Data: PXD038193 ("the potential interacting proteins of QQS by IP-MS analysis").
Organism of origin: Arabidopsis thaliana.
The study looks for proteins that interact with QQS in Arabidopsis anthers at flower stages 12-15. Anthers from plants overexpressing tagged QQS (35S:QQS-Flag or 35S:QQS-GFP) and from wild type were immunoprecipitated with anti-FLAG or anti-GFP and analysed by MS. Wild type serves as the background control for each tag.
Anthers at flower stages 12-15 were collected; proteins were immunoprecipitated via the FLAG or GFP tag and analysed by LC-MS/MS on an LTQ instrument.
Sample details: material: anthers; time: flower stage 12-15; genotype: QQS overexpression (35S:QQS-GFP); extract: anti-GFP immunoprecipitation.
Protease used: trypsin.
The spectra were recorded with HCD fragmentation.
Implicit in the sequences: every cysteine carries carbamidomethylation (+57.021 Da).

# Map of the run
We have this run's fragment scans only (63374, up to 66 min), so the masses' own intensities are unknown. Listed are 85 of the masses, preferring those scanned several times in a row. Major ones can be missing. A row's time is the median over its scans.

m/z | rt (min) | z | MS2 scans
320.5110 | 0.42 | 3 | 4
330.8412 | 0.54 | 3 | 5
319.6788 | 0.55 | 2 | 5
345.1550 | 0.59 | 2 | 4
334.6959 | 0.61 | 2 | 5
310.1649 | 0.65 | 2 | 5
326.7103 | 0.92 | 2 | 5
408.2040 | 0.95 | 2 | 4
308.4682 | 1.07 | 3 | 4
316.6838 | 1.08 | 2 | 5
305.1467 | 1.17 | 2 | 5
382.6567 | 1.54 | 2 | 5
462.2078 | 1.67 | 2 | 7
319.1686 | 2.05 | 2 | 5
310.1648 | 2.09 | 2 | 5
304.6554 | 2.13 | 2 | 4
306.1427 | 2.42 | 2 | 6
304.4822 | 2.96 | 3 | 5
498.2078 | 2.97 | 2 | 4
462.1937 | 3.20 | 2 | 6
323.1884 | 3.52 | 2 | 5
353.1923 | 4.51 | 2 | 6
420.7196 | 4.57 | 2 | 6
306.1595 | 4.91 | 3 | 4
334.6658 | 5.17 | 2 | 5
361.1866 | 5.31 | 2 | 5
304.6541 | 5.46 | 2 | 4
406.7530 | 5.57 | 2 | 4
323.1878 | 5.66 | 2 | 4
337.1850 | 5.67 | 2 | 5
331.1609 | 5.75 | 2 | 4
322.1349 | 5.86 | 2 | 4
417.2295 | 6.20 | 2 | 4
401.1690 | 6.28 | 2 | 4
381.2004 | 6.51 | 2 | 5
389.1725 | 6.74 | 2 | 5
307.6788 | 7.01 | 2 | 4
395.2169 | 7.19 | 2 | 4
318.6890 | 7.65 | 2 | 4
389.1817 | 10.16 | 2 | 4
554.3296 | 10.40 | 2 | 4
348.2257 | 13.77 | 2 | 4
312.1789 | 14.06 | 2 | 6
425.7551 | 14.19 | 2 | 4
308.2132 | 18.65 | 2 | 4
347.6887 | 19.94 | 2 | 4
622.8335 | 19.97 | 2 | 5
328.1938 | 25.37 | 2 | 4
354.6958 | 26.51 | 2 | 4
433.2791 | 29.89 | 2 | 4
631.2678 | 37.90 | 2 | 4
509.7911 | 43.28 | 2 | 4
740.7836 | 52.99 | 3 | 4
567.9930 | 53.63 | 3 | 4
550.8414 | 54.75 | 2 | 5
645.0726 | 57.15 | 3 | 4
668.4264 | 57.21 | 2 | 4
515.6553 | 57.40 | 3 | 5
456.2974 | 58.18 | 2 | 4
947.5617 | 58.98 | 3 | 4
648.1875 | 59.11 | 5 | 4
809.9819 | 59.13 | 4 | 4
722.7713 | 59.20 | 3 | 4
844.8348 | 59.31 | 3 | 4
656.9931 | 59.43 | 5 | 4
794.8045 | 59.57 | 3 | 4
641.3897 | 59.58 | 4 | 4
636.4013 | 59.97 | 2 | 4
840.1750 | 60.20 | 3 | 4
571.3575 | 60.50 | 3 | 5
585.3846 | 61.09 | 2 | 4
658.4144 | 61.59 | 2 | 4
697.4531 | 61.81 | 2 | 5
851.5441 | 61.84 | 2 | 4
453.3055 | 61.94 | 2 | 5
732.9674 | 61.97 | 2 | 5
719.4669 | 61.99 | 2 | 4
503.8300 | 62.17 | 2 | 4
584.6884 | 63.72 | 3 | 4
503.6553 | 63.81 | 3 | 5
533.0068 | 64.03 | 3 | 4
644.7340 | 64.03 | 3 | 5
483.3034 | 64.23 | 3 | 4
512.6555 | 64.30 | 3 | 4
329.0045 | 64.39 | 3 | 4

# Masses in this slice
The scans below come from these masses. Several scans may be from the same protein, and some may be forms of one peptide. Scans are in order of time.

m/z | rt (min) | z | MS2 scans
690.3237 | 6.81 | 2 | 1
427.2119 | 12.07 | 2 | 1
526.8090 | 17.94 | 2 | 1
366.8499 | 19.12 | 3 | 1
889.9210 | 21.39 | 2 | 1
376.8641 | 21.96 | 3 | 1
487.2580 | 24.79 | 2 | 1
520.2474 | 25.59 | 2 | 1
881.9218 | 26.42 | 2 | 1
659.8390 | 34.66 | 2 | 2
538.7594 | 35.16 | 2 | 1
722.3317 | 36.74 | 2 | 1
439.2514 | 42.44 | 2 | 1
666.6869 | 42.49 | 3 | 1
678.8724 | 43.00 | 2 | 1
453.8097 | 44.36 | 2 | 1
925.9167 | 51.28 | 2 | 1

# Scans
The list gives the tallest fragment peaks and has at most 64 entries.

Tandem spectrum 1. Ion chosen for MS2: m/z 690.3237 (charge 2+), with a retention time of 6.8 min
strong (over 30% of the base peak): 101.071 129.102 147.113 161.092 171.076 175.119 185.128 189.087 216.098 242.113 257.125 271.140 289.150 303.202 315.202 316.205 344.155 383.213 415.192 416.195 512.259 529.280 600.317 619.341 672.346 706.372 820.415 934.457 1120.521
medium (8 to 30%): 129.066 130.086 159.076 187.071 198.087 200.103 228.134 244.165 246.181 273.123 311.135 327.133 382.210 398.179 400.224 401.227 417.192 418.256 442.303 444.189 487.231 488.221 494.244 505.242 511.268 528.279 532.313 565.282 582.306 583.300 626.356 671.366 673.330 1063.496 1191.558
Fragment annotation:
| m/z | ion |
|---|---|
| 147.113 | y1 +K |
| 246.181 | y2 +V |
| 303.202 | y3 +G |
| 532.313 | y5 +TQ |
| 619.341 | y6 +S |
| 706.372 | y7 +S |
| 820.415 | y8 +N |
| 934.457 | y9 +N |
| 1063.496 | y10 +E |
| 1120.521 | y11 +G |
| 1191.558 | y12 +A |
| 189.087 | b2 +TS |
| 129.102 | y1-H2O |
| 130.086 | y1-NH3 |
| 171.076 | b2-H2O |
| 242.113 | b3-H2O |
| 161.092 | a2 |
| 198.087 | internal SAG-H2O |
| 216.098 | internal SAG |
| 101.071 | Imm-Q |
Proposed peptides:
1) TSAGENNSSTQGVK, confident, 99%
Protein: T10O24.12 (Q9XIK2)

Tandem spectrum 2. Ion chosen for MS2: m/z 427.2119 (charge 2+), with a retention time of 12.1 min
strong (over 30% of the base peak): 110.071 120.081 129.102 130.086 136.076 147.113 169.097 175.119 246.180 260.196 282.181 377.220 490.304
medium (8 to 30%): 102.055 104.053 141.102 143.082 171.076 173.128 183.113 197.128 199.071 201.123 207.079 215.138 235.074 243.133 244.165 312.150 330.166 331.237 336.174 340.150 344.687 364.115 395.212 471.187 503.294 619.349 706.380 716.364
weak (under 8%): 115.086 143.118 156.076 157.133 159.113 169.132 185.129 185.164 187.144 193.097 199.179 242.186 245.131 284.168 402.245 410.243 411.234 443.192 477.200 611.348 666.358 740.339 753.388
Fragment annotation:
| m/z | ion |
|---|---|
| 147.113 | y1 +K |
| 246.180 | y2 +V |
| 377.220 | y3 +M |
| 490.304 | y4 +I |
| 619.349 | y5 +E |
| 706.380 | y6 +S |
| 235.074 | b2 +M[Oxidation]S |
| 364.115 | b3 +E |
| 477.200 | b4 +I |
| 129.102 | y1-H2O |
| 130.086 | y1-NH3 |
| 344.687 | y6-H2O(2+) |
| 171.076 | b2-CH4SO |
| 207.079 | a2 |
| 395.212 | parent-CH4SO(2+) |
| 330.166 | internal SEI |
| 102.055 | Imm-E |
| 104.053 | Imm-M |
Proposed peptides:
1) M[Oxidation]SEIMVK, confident, 99%
Protein: Small ribosomal subunit protein eS1y (RPS3AB, Q42262)

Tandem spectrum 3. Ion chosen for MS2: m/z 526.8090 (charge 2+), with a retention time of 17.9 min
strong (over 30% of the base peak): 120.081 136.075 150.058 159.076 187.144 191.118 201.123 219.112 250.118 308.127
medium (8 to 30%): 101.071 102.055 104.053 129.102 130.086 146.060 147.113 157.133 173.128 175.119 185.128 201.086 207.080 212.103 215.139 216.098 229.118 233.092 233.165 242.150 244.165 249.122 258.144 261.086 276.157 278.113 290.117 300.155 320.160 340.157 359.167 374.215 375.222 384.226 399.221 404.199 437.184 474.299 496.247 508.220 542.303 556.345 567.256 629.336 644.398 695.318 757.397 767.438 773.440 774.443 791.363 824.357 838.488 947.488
Fragment annotation:
| m/z | ion |
|---|---|
| 147.113 | y1 +K |
| 556.345 | y5 |
| 767.438 | y7 +PN |
| 384.226 | y7(2+) |
| 838.488 | y8 +A |
| 215.139 | b2 +TI |
| 129.102 | y1-H2O |
| 130.086 | y1-NH3 |
| 258.144 | y2-NH3 |
| 187.144 | a2 |
| 101.071 | Imm-Q |
Proposed peptides:
1) TIAPNPIAQK, leaning, 65%
2) another sequence or form, doubtful, 35%
Protein: Eukaryotic translation initiation factor 2A (At1g73180, Q9CAT3), if the peptide is right

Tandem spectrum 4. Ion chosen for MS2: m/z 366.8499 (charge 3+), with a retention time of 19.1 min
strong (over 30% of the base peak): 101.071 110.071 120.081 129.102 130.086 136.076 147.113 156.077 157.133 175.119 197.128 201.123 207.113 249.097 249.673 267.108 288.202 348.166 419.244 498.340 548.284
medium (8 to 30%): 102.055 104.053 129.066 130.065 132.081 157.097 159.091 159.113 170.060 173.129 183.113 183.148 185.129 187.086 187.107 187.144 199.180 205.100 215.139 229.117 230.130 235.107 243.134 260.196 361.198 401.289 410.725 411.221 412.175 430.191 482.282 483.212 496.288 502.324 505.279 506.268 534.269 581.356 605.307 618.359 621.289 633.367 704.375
Fragment annotation:
| m/z | ion |
|---|---|
| 175.119 | y1 +R |
| 288.202 | y2 +L |
| 419.244 | y3 +M |
| 534.269 | y4 +D |
| 605.307 | y5 +A |
| 704.375 | y6 +V |
| 129.066 | b2 +GA |
| 101.071 | a2 |
| 102.055 | Imm-E |
| 104.053 | Imm-M |
| 110.071 | Imm-H |
Proposed peptides:
1) GAEHVADMLR, confident, 99%
Protein: T10O24.12 (Q9XIK2)

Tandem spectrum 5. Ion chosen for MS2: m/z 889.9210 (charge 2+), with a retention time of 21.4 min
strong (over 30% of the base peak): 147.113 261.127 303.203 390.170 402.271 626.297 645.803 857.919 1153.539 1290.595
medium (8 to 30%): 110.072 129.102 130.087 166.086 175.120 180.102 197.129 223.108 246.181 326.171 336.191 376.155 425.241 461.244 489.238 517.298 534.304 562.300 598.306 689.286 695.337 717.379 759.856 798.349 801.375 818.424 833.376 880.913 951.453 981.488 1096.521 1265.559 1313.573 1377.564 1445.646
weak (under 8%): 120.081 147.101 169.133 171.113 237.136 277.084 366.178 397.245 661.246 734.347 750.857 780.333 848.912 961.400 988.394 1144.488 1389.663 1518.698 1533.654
Fragment annotation:
| m/z | ion |
|---|---|
| 147.113 | y1 +K |
| 246.181 | y2 +V |
| 303.203 | y3 +G |
| 402.271 | y4 +V |
| 517.298 | y5 +D |
| 717.379 | y7 +AE |
| 818.424 | y8 +T |
| 981.488 | y9 +Y |
| 1096.521 | y10 +D |
| 1153.539 | y11 +G |
| 1290.595 | y12 +H |
| 645.803 | y12(2+) |
| 1389.663 | y13 +V |
| 695.337 | y13(2+) |
| 1518.698 | y14 +E |
| 759.856 | y14(2+) |
| 833.376 | y15(2+) +M[Oxidation] |
| 261.127 | b2 +LM[Oxidation] |
| 390.170 | b3 +E |
| 489.238 | b4 +V |
| 626.297 | b5 +H |
| 798.349 | b7 +GD |
| 1377.564 | b12 |
| 689.286 | b12(2+) |
| 1533.654 | b14 +VG |
| 129.102 | y1-H2O |
| 130.087 | y1-NH3 |
| 750.857 | y14-H2O(2+) |
| 801.375 | y15-CH4SO(2+) |
| 197.129 | b2-CH4SO |
| 326.171 | b3-CH4SO |
| 425.241 | b4-CH4SO |
| 562.300 | b5-CH4SO |
| 734.347 | b7-CH4SO |
| 780.333 | b7-H2O |
| 1313.573 | b12-CH4SO |
| 461.244 | a4 |
| 598.306 | a5 |
| 857.919 | parent-CH4SO(2+) |
| 880.913 | parent-H2O(2+) |
| 237.136 | internal VH |
| 277.084 | internal M[Oxidation]E |
| 366.178 | internal EVH |
| 376.155 | internal M[Oxidation]EV |
| 110.072 | Imm-H |
Proposed peptides:
1) LM[Oxidation]EVHGDYTAEDVGVK, confident, 99%
Protein: Small ribosomal subunit protein eS1y (RPS3AB, Q42262)

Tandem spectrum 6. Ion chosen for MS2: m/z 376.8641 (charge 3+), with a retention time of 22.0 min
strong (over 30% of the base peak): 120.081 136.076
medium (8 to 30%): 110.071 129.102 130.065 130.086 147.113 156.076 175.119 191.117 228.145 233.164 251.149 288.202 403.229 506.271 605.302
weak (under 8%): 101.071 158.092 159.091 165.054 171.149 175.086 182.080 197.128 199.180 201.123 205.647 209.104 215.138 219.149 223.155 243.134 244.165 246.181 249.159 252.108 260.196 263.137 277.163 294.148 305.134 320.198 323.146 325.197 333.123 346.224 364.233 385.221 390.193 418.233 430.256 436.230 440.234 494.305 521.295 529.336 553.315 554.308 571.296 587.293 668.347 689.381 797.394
Fragment annotation:
| m/z | ion |
|---|---|
| 175.119 | y1 +R |
| 440.234 | y3 +HQ |
| 553.315 | y4 +I |
| 277.163 | y4(2+) |
| 668.347 | y5 +D |
| 797.394 | y6 +E |
| 158.092 | y1-NH3 |
| 390.193 | y6-H2O(2+) |
| 191.117 | a2 |
| 101.071 | Imm-Q |
| 110.071 | Imm-H |
| 120.081 | Imm-F |
Proposed peptides:
1) AFLEDIHQR, leaning, 70%
2) another sequence or form, doubtful, 30%
Protein: Vesicle-associated membrane protein 711 (VAMP711, O49377), if the peptide is right

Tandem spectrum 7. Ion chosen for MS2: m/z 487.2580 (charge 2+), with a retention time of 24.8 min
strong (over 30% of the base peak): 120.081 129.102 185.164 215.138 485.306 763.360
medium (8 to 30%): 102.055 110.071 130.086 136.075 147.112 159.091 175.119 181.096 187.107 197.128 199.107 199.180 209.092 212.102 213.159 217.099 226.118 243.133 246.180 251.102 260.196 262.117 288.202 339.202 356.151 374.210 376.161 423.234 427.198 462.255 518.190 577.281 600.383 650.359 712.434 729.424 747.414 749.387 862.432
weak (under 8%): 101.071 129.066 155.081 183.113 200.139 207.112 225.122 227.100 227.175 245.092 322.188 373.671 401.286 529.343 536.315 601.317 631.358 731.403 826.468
Fragment annotation:
| m/z | ion |
|---|---|
| 175.119 | y1 +R |
| 322.188 | y2 +F |
| 423.234 | y3 +T |
| 536.315 | y4 +L |
| 650.359 | y5 +N |
| 747.414 | y6 +P |
| 374.210 | y6(2+) |
| 227.100 | b2 +EP |
| 826.468 | y7-H2O |
| 209.092 | b2-H2O |
| 102.055 | a1 |
| 199.107 | a2 |
| 120.081 | Imm-F |
Proposed peptides:
1) EPPNLTFR, confident, 99%
Protein: Developmentally-regulated G-protein 3 (DRG3, Q9SVA6)

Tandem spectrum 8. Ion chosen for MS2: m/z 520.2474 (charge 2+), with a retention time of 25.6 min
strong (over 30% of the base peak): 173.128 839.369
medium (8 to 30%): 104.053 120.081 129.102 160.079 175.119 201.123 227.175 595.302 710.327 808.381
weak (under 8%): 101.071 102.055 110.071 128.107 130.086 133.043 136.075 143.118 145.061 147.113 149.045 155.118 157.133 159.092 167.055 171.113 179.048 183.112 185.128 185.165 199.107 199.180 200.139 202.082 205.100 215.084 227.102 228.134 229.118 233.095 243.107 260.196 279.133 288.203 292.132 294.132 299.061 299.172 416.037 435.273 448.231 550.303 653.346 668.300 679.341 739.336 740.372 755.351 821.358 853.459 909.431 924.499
Fragment annotation:
| m/z | ion |
|---|---|
| 175.119 | y1 +R |
| 288.203 | y2 +I |
| 448.231 | y3 +C |
| 595.302 | y4 +F |
| 710.327 | y5 +D |
| 839.369 | y6 +E |
| 201.123 | b2 +TV |
| 821.358 | y6-H2O |
| 183.112 | b2-H2O |
| 173.128 | a2 |
| 229.118 | internal VE |
| 102.055 | Imm-E |
| 120.081 | Imm-F |
| 133.043 | Imm-C(cam) |
Proposed peptides:
1) TVEDFCIR, confident, 99%
Protein: Developmentally-regulated G-protein 3 (DRG3, Q9SVA6)

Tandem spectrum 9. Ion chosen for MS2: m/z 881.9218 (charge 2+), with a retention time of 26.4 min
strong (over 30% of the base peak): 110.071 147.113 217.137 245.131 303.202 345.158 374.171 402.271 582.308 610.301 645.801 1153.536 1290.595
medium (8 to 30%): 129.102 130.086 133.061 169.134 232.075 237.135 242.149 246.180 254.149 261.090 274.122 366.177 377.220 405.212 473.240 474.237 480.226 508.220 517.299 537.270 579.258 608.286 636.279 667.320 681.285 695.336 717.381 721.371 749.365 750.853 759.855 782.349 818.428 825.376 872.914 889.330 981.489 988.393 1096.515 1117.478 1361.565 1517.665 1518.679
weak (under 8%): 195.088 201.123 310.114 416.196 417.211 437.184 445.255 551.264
Compared with scan 5, this peptide measures about 16.00 Da lighter. Recurring here: scan 5's y8, y9, y10, y11, y12, y12(2+), y13(2+) and y14(2+). Shifted by that mass: scan 5's b2 to 245.131, b3 to 374.171, b4 to 473.240, b5 to 610.301, b7 to 782.349.
Fragment annotation:
| m/z | ion |
|---|---|
| 147.113 | y1 +K |
| 246.180 | y2 +V |
| 303.202 | y3 +G |
| 402.271 | y4 +V |
| 517.299 | y5 +D |
| 717.381 | y7 +AE |
| 818.428 | y8 +T |
| 981.489 | y9 +Y |
| 1096.515 | y10 +D |
| 1153.536 | y11 +G |
| 1290.595 | y12 +H |
| 645.801 | y12(2+) |
| 695.336 | y13(2+) +V |
| 759.855 | y14(2+) +E |
| 825.376 | y15(2+) +M |
| 245.131 | b2 +LM |
| 374.171 | b3 +E |
| 473.240 | b4 +V |
| 610.301 | b5 +H |
| 667.320 | b6 +G |
| 782.349 | b7 +D |
| 1361.565 | b12 |
| 681.285 | b12(2+) |
| 1517.665 | b14 +VG |
| 129.102 | y1-H2O |
| 130.086 | y1-NH3 |
| 750.853 | y14-H2O(2+) |
| 217.137 | a2 |
| 582.308 | a5 |
| 872.914 | parent-H2O(2+) |
| 195.088 | internal HG |
| 237.135 | internal VH |
| 261.090 | internal ME |
| 310.114 | internal HGD |
| 366.177 | internal EVH |
| 110.071 | Imm-H |
| 1518.679 | b14+i |
Proposed peptides:
1) LMEVHGDYTAEDVGVK, confident, 99%
Protein: Small ribosomal subunit protein eS1y (RPS3AB, Q42262)

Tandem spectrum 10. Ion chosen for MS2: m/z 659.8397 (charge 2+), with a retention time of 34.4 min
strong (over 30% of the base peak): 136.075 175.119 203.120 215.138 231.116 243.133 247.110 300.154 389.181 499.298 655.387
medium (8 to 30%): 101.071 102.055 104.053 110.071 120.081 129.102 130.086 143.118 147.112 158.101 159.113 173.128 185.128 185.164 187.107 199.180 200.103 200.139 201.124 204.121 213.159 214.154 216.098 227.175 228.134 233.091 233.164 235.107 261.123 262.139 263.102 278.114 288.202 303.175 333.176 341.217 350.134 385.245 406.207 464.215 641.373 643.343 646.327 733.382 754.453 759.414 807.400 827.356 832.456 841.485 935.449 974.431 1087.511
Fragment annotation:
| m/z | ion |
|---|---|
| 175.119 | y1 +R |
| 288.202 | y2 +I |
| 499.298 | y4 +PN |
| 655.387 | y6 +GV |
| 754.453 | y7 +V |
| 841.485 | y8 +S |
| 263.102 | b2 +DF |
| 350.134 | b3 +S |
| 235.107 | a2 |
| 101.071 | Imm-Q |
| 120.081 | Imm-F |
Proposed peptides:
1) DFSQSVGVPNIR, confident, 99%
Protein: Structural maintenance of chromosomes protein 1 (SMC1, Q6Q1P4)

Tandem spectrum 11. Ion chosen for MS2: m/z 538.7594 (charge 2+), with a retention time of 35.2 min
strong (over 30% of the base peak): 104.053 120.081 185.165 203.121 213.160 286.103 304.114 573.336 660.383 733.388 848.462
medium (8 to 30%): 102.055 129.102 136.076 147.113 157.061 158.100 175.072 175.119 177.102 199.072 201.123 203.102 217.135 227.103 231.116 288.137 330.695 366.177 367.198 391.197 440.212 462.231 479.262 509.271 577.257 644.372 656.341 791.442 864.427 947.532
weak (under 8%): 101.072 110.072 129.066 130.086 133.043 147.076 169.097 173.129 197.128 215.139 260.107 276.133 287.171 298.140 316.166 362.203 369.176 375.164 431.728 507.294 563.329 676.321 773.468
Fragment annotation:
| m/z | ion |
|---|---|
| 147.113 | y1 +K |
| 362.203 | y3 +NT |
| 509.271 | y4 +F |
| 656.341 | y5 +F |
| 129.102 | y1-H2O |
| 130.086 | y1-NH3 |
| 199.072 | b2-H2O |
| 102.055 | a1 |
| 120.081 | Imm-F |
Proposed peptides:
1) ESGFFFNTK, fairly confident, 90%
Protein: Topless-related protein 3 (TPR3, Q84JM4)
Further peaks fit a co-eluting peptide: SSEIPAFIGR (2+, m/z 538.79): b2 175.072, y1 175.119, b3 304.114, y5 563.329, y6 660.383, y7 773.468

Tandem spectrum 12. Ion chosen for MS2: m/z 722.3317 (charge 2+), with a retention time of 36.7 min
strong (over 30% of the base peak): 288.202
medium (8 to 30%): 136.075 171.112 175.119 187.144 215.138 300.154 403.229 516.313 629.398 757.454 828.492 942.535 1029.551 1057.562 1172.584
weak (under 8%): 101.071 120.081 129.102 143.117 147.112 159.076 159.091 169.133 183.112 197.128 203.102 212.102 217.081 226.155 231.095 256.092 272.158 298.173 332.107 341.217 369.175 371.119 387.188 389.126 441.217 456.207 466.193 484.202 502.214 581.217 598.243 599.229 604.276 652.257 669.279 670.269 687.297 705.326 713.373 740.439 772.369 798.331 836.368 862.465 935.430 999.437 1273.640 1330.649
Fragment annotation: no assignments
Proposed peptides: unknown
Several fragments fit a peptide of similar m/z: LGTDDNAQLLDIR (2+, m/z 722.38): b2 171.112, y1 175.119, y2 288.202, b4 387.188, y3 403.229, b5 502.214, y4 516.313, y5 629.398, b7 687.297, y6 757.454, y7 828.492, y8 942.535, y9 1057.562, y10 1172.584, y11 1273.640

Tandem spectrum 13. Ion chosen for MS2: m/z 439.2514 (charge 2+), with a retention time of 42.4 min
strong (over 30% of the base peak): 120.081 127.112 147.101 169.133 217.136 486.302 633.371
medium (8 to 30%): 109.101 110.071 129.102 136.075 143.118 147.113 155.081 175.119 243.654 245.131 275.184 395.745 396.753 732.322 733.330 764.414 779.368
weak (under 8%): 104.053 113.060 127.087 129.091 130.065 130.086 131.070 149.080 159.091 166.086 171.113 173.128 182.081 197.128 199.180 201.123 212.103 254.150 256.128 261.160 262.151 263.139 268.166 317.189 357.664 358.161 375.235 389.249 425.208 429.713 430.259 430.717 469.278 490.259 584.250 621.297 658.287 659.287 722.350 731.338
Fragment annotation:
| m/z | ion |
|---|---|
| 175.119 | y1 +R |
| 389.249 | y3 +TL |
| 486.302 | y4 +P |
| 243.654 | y4(2+) |
| 633.371 | y5 +F |
| 317.189 | y5(2+) |
| 764.414 | y6 +M |
| 245.131 | b2 +LM |
| 469.278 | y4-NH3 |
| 217.136 | a2 |
| 104.053 | Imm-M |
| 120.081 | Imm-F |
Proposed peptides:
1) LMFPTLR, confident, 98%
Protein: Topless-related protein 3 (TPR3, Q84JM4)

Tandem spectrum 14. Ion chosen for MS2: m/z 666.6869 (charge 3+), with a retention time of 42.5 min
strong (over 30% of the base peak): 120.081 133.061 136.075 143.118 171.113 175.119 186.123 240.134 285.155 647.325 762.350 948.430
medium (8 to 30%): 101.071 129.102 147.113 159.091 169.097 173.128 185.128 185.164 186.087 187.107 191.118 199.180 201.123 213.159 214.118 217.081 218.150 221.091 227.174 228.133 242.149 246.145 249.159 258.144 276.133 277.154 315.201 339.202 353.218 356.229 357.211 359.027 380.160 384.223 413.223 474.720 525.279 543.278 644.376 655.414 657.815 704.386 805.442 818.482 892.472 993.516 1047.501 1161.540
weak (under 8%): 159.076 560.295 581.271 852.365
Fragment annotation:
| m/z | ion |
|---|---|
| 147.113 | y1 +K |
| 218.150 | y2 +A |
| 704.386 | y7 |
| 805.442 | y8 +T |
| 892.472 | y9 +S |
| 993.516 | y10 +T |
| 159.076 | b2 +GT |
| 258.144 | b3 +V |
| 357.211 | b4 +V |
| 129.102 | y1-H2O |
| 201.123 | y2-NH3 |
| 240.134 | b3-H2O |
| 339.202 | b4-H2O |
| 120.081 | Imm-F |
Proposed peptides:
1) GTVVLSEFTATSTNASTIAK, fairly confident, 90%
Protein: Vesicle-associated membrane protein 711 (VAMP711, O49377)
Further peaks fit a co-eluting peptide: GLNVWDSFTHR (2+, m/z 666.33): b2 171.113, y1 175.119, b3 285.155, b4 384.223, y3 413.223, y4 560.295, y5 647.325, y6 762.350, y7 948.430, y8 1047.501, y9 1161.540

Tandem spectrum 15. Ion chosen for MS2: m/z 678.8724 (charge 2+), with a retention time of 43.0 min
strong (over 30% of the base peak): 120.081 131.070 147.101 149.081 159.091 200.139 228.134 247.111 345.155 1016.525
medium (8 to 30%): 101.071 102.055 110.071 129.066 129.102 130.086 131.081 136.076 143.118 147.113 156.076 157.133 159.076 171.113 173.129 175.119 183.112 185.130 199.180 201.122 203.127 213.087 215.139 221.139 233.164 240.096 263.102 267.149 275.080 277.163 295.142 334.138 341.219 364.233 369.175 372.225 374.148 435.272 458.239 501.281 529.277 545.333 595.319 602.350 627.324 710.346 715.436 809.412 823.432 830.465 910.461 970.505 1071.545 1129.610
Fragment annotation:
| m/z | ion |
|---|---|
| 147.113 | y1 +K |
| 545.333 | y5 |
| 602.350 | y6 +G |
| 715.436 | y7 +L |
| 830.465 | y8 +D |
| 1016.525 | y10 +GE |
| 1129.610 | y11 +L |
| 228.134 | b2 +NL |
| 341.219 | b3 +L |
| 129.102 | y1-H2O |
| 130.086 | y1-NH3 |
| 200.139 | a2 |
| 102.055 | Imm-E |
Proposed peptides:
1) NLLGEDLGPLSTK, confident, 99%
Protein: Developmental protein SEPALLATA 3 (SEP3, O22456)

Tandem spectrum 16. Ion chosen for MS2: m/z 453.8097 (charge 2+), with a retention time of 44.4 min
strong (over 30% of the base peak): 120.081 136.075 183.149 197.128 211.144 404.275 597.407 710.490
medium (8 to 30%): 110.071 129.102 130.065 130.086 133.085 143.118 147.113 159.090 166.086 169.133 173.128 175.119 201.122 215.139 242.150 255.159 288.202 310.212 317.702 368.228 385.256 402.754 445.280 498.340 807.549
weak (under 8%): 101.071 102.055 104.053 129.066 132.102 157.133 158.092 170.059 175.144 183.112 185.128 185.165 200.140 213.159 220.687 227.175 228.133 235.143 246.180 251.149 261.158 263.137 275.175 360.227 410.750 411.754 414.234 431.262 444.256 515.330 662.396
Fragment annotation:
| m/z | ion |
|---|---|
| 175.119 | y1 +R |
| 288.202 | y2 +L |
| 385.256 | y3 +P |
| 498.340 | y4 +L |
| 597.407 | y5 +V |
| 710.490 | y6 +I |
| 807.549 | y7 +P |
| 404.275 | y7(2+) |
| 197.128 | b2 +VP |
| 310.212 | b3 +I |
| 158.092 | y1-NH3 |
| 368.228 | y3-NH3 |
| 169.133 | a2 |
Proposed peptides:
1) VPIVLPLR, confident, 99%
Protein: Cytoplasmic tRNA 2-thiolation protein 2 (CTU2, O65628)

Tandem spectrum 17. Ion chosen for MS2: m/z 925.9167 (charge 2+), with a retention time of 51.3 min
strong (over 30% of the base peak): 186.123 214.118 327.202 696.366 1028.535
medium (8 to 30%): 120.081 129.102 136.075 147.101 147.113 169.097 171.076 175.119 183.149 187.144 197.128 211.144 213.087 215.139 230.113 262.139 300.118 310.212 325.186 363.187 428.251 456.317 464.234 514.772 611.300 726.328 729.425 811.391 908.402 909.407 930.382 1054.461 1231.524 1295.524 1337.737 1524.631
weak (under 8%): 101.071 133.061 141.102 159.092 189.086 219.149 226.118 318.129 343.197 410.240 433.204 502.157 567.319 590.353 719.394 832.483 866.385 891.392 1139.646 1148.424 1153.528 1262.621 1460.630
Fragment annotation:
| m/z | ion |
|---|---|
| 147.113 | y1 +K |
| 262.139 | y2 +D |
| 363.187 | y3 +T |
| 464.234 | y4 +T |
| 611.300 | y5 +F |
| 726.328 | y6 +D |
| 930.382 | y8 +GM[Oxidation] |
| 1295.524 | y10 +FW[Dioxidation] |
| 1524.631 | y12 +TQ |
| 214.118 | b2 +NV |
| 327.202 | b3 +L |
| 428.251 | b4 +T |
| 129.102 | y1-H2O |
| 866.385 | y8-CH4SO |
| 1231.524 | y10-CH4SO |
| 1460.630 | y12-CH4SO |
| 410.240 | b4-H2O |
| 186.123 | a2 |
| 187.144 | internal LT-CO |
| 197.128 | internal LT-H2O |
| 215.139 | internal LT |
| 230.113 | internal TQ |
| 300.118 | internal TTD-H2O |
| 318.129 | internal TTD |
| 325.186 | internal LTQ-H2O |
| 343.197 | internal LTQ |
| 101.071 | Imm-Q |
| 120.081 | Imm-F |
| 159.092 | Imm-W |
Proposed peptides:
1) NVLTQFW[Dioxidation]GM[Oxidation]DFTTDK, fairly confident, 90%
Protein: Small ribosomal subunit protein eS1y (RPS3AB, Q42262)

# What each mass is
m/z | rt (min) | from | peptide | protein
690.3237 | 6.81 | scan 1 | TSAGENNSSTQGVK | T10O24.12 (Q9XIK2)
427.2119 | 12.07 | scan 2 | M[Oxidation]SEIMVK | RPS3AB
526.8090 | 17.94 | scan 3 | TIAPNPIAQK (uncertain) | Eukaryotic translation initiation factor 2A (Q9CAT3), if the peptide is right
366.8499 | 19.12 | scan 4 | GAEHVADMLR | T10O24.12 (Q9XIK2)
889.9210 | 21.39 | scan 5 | LM[Oxidation]EVHGDYTAEDVGVK | RPS3AB
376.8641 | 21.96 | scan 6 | AFLEDIHQR (uncertain) | VAMP711, if the peptide is right
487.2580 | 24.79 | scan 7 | EPPNLTFR | DRG3
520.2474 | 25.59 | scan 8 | TVEDFCIR | DRG3
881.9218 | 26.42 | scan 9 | LMEVHGDYTAEDVGVK | RPS3AB
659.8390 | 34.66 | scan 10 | DFSQSVGVPNIR | SMC1
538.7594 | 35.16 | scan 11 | ESGFFFNTK | TPR3
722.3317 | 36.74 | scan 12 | unlabelled | -
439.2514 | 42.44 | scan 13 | LMFPTLR | TPR3
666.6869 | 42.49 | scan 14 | GTVVLSEFTATSTNASTIAK | VAMP711
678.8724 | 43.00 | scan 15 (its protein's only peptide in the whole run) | NLLGEDLGPLSTK | SEP3 (rests on one peptide)
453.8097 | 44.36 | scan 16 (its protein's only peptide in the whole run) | VPIVLPLR | CTU2 (rests on one peptide)
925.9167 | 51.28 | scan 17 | NVLTQFW[Dioxidation]GM[Oxidation]DFTTDK | RPS3AB

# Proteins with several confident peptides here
- Scans 1 and 4: 2 peptides of T10O24.12 (Q9XIK2). These scans cover residues 125-138 and 571-580 of its 681 residues.
- Scans 2, 5, 9 and 17: 3 peptides of Small ribosomal subunit protein eS1y (RPS3AB, Q42262). These scans cover residues 95-109, 168-174 and 228-243 of its 262 residues.
- Scans 7 and 8: 2 peptides of Developmentally-regulated G-protein 3 (DRG3, Q9SVA6). These scans cover residues 176-183 and 318-325 of its 369 residues.
- Scans 11 and 13: 2 peptides of Topless-related protein 3 (TPR3, Q84JM4). These scans cover residues 31-39 and 161-167 of its 1108 residues.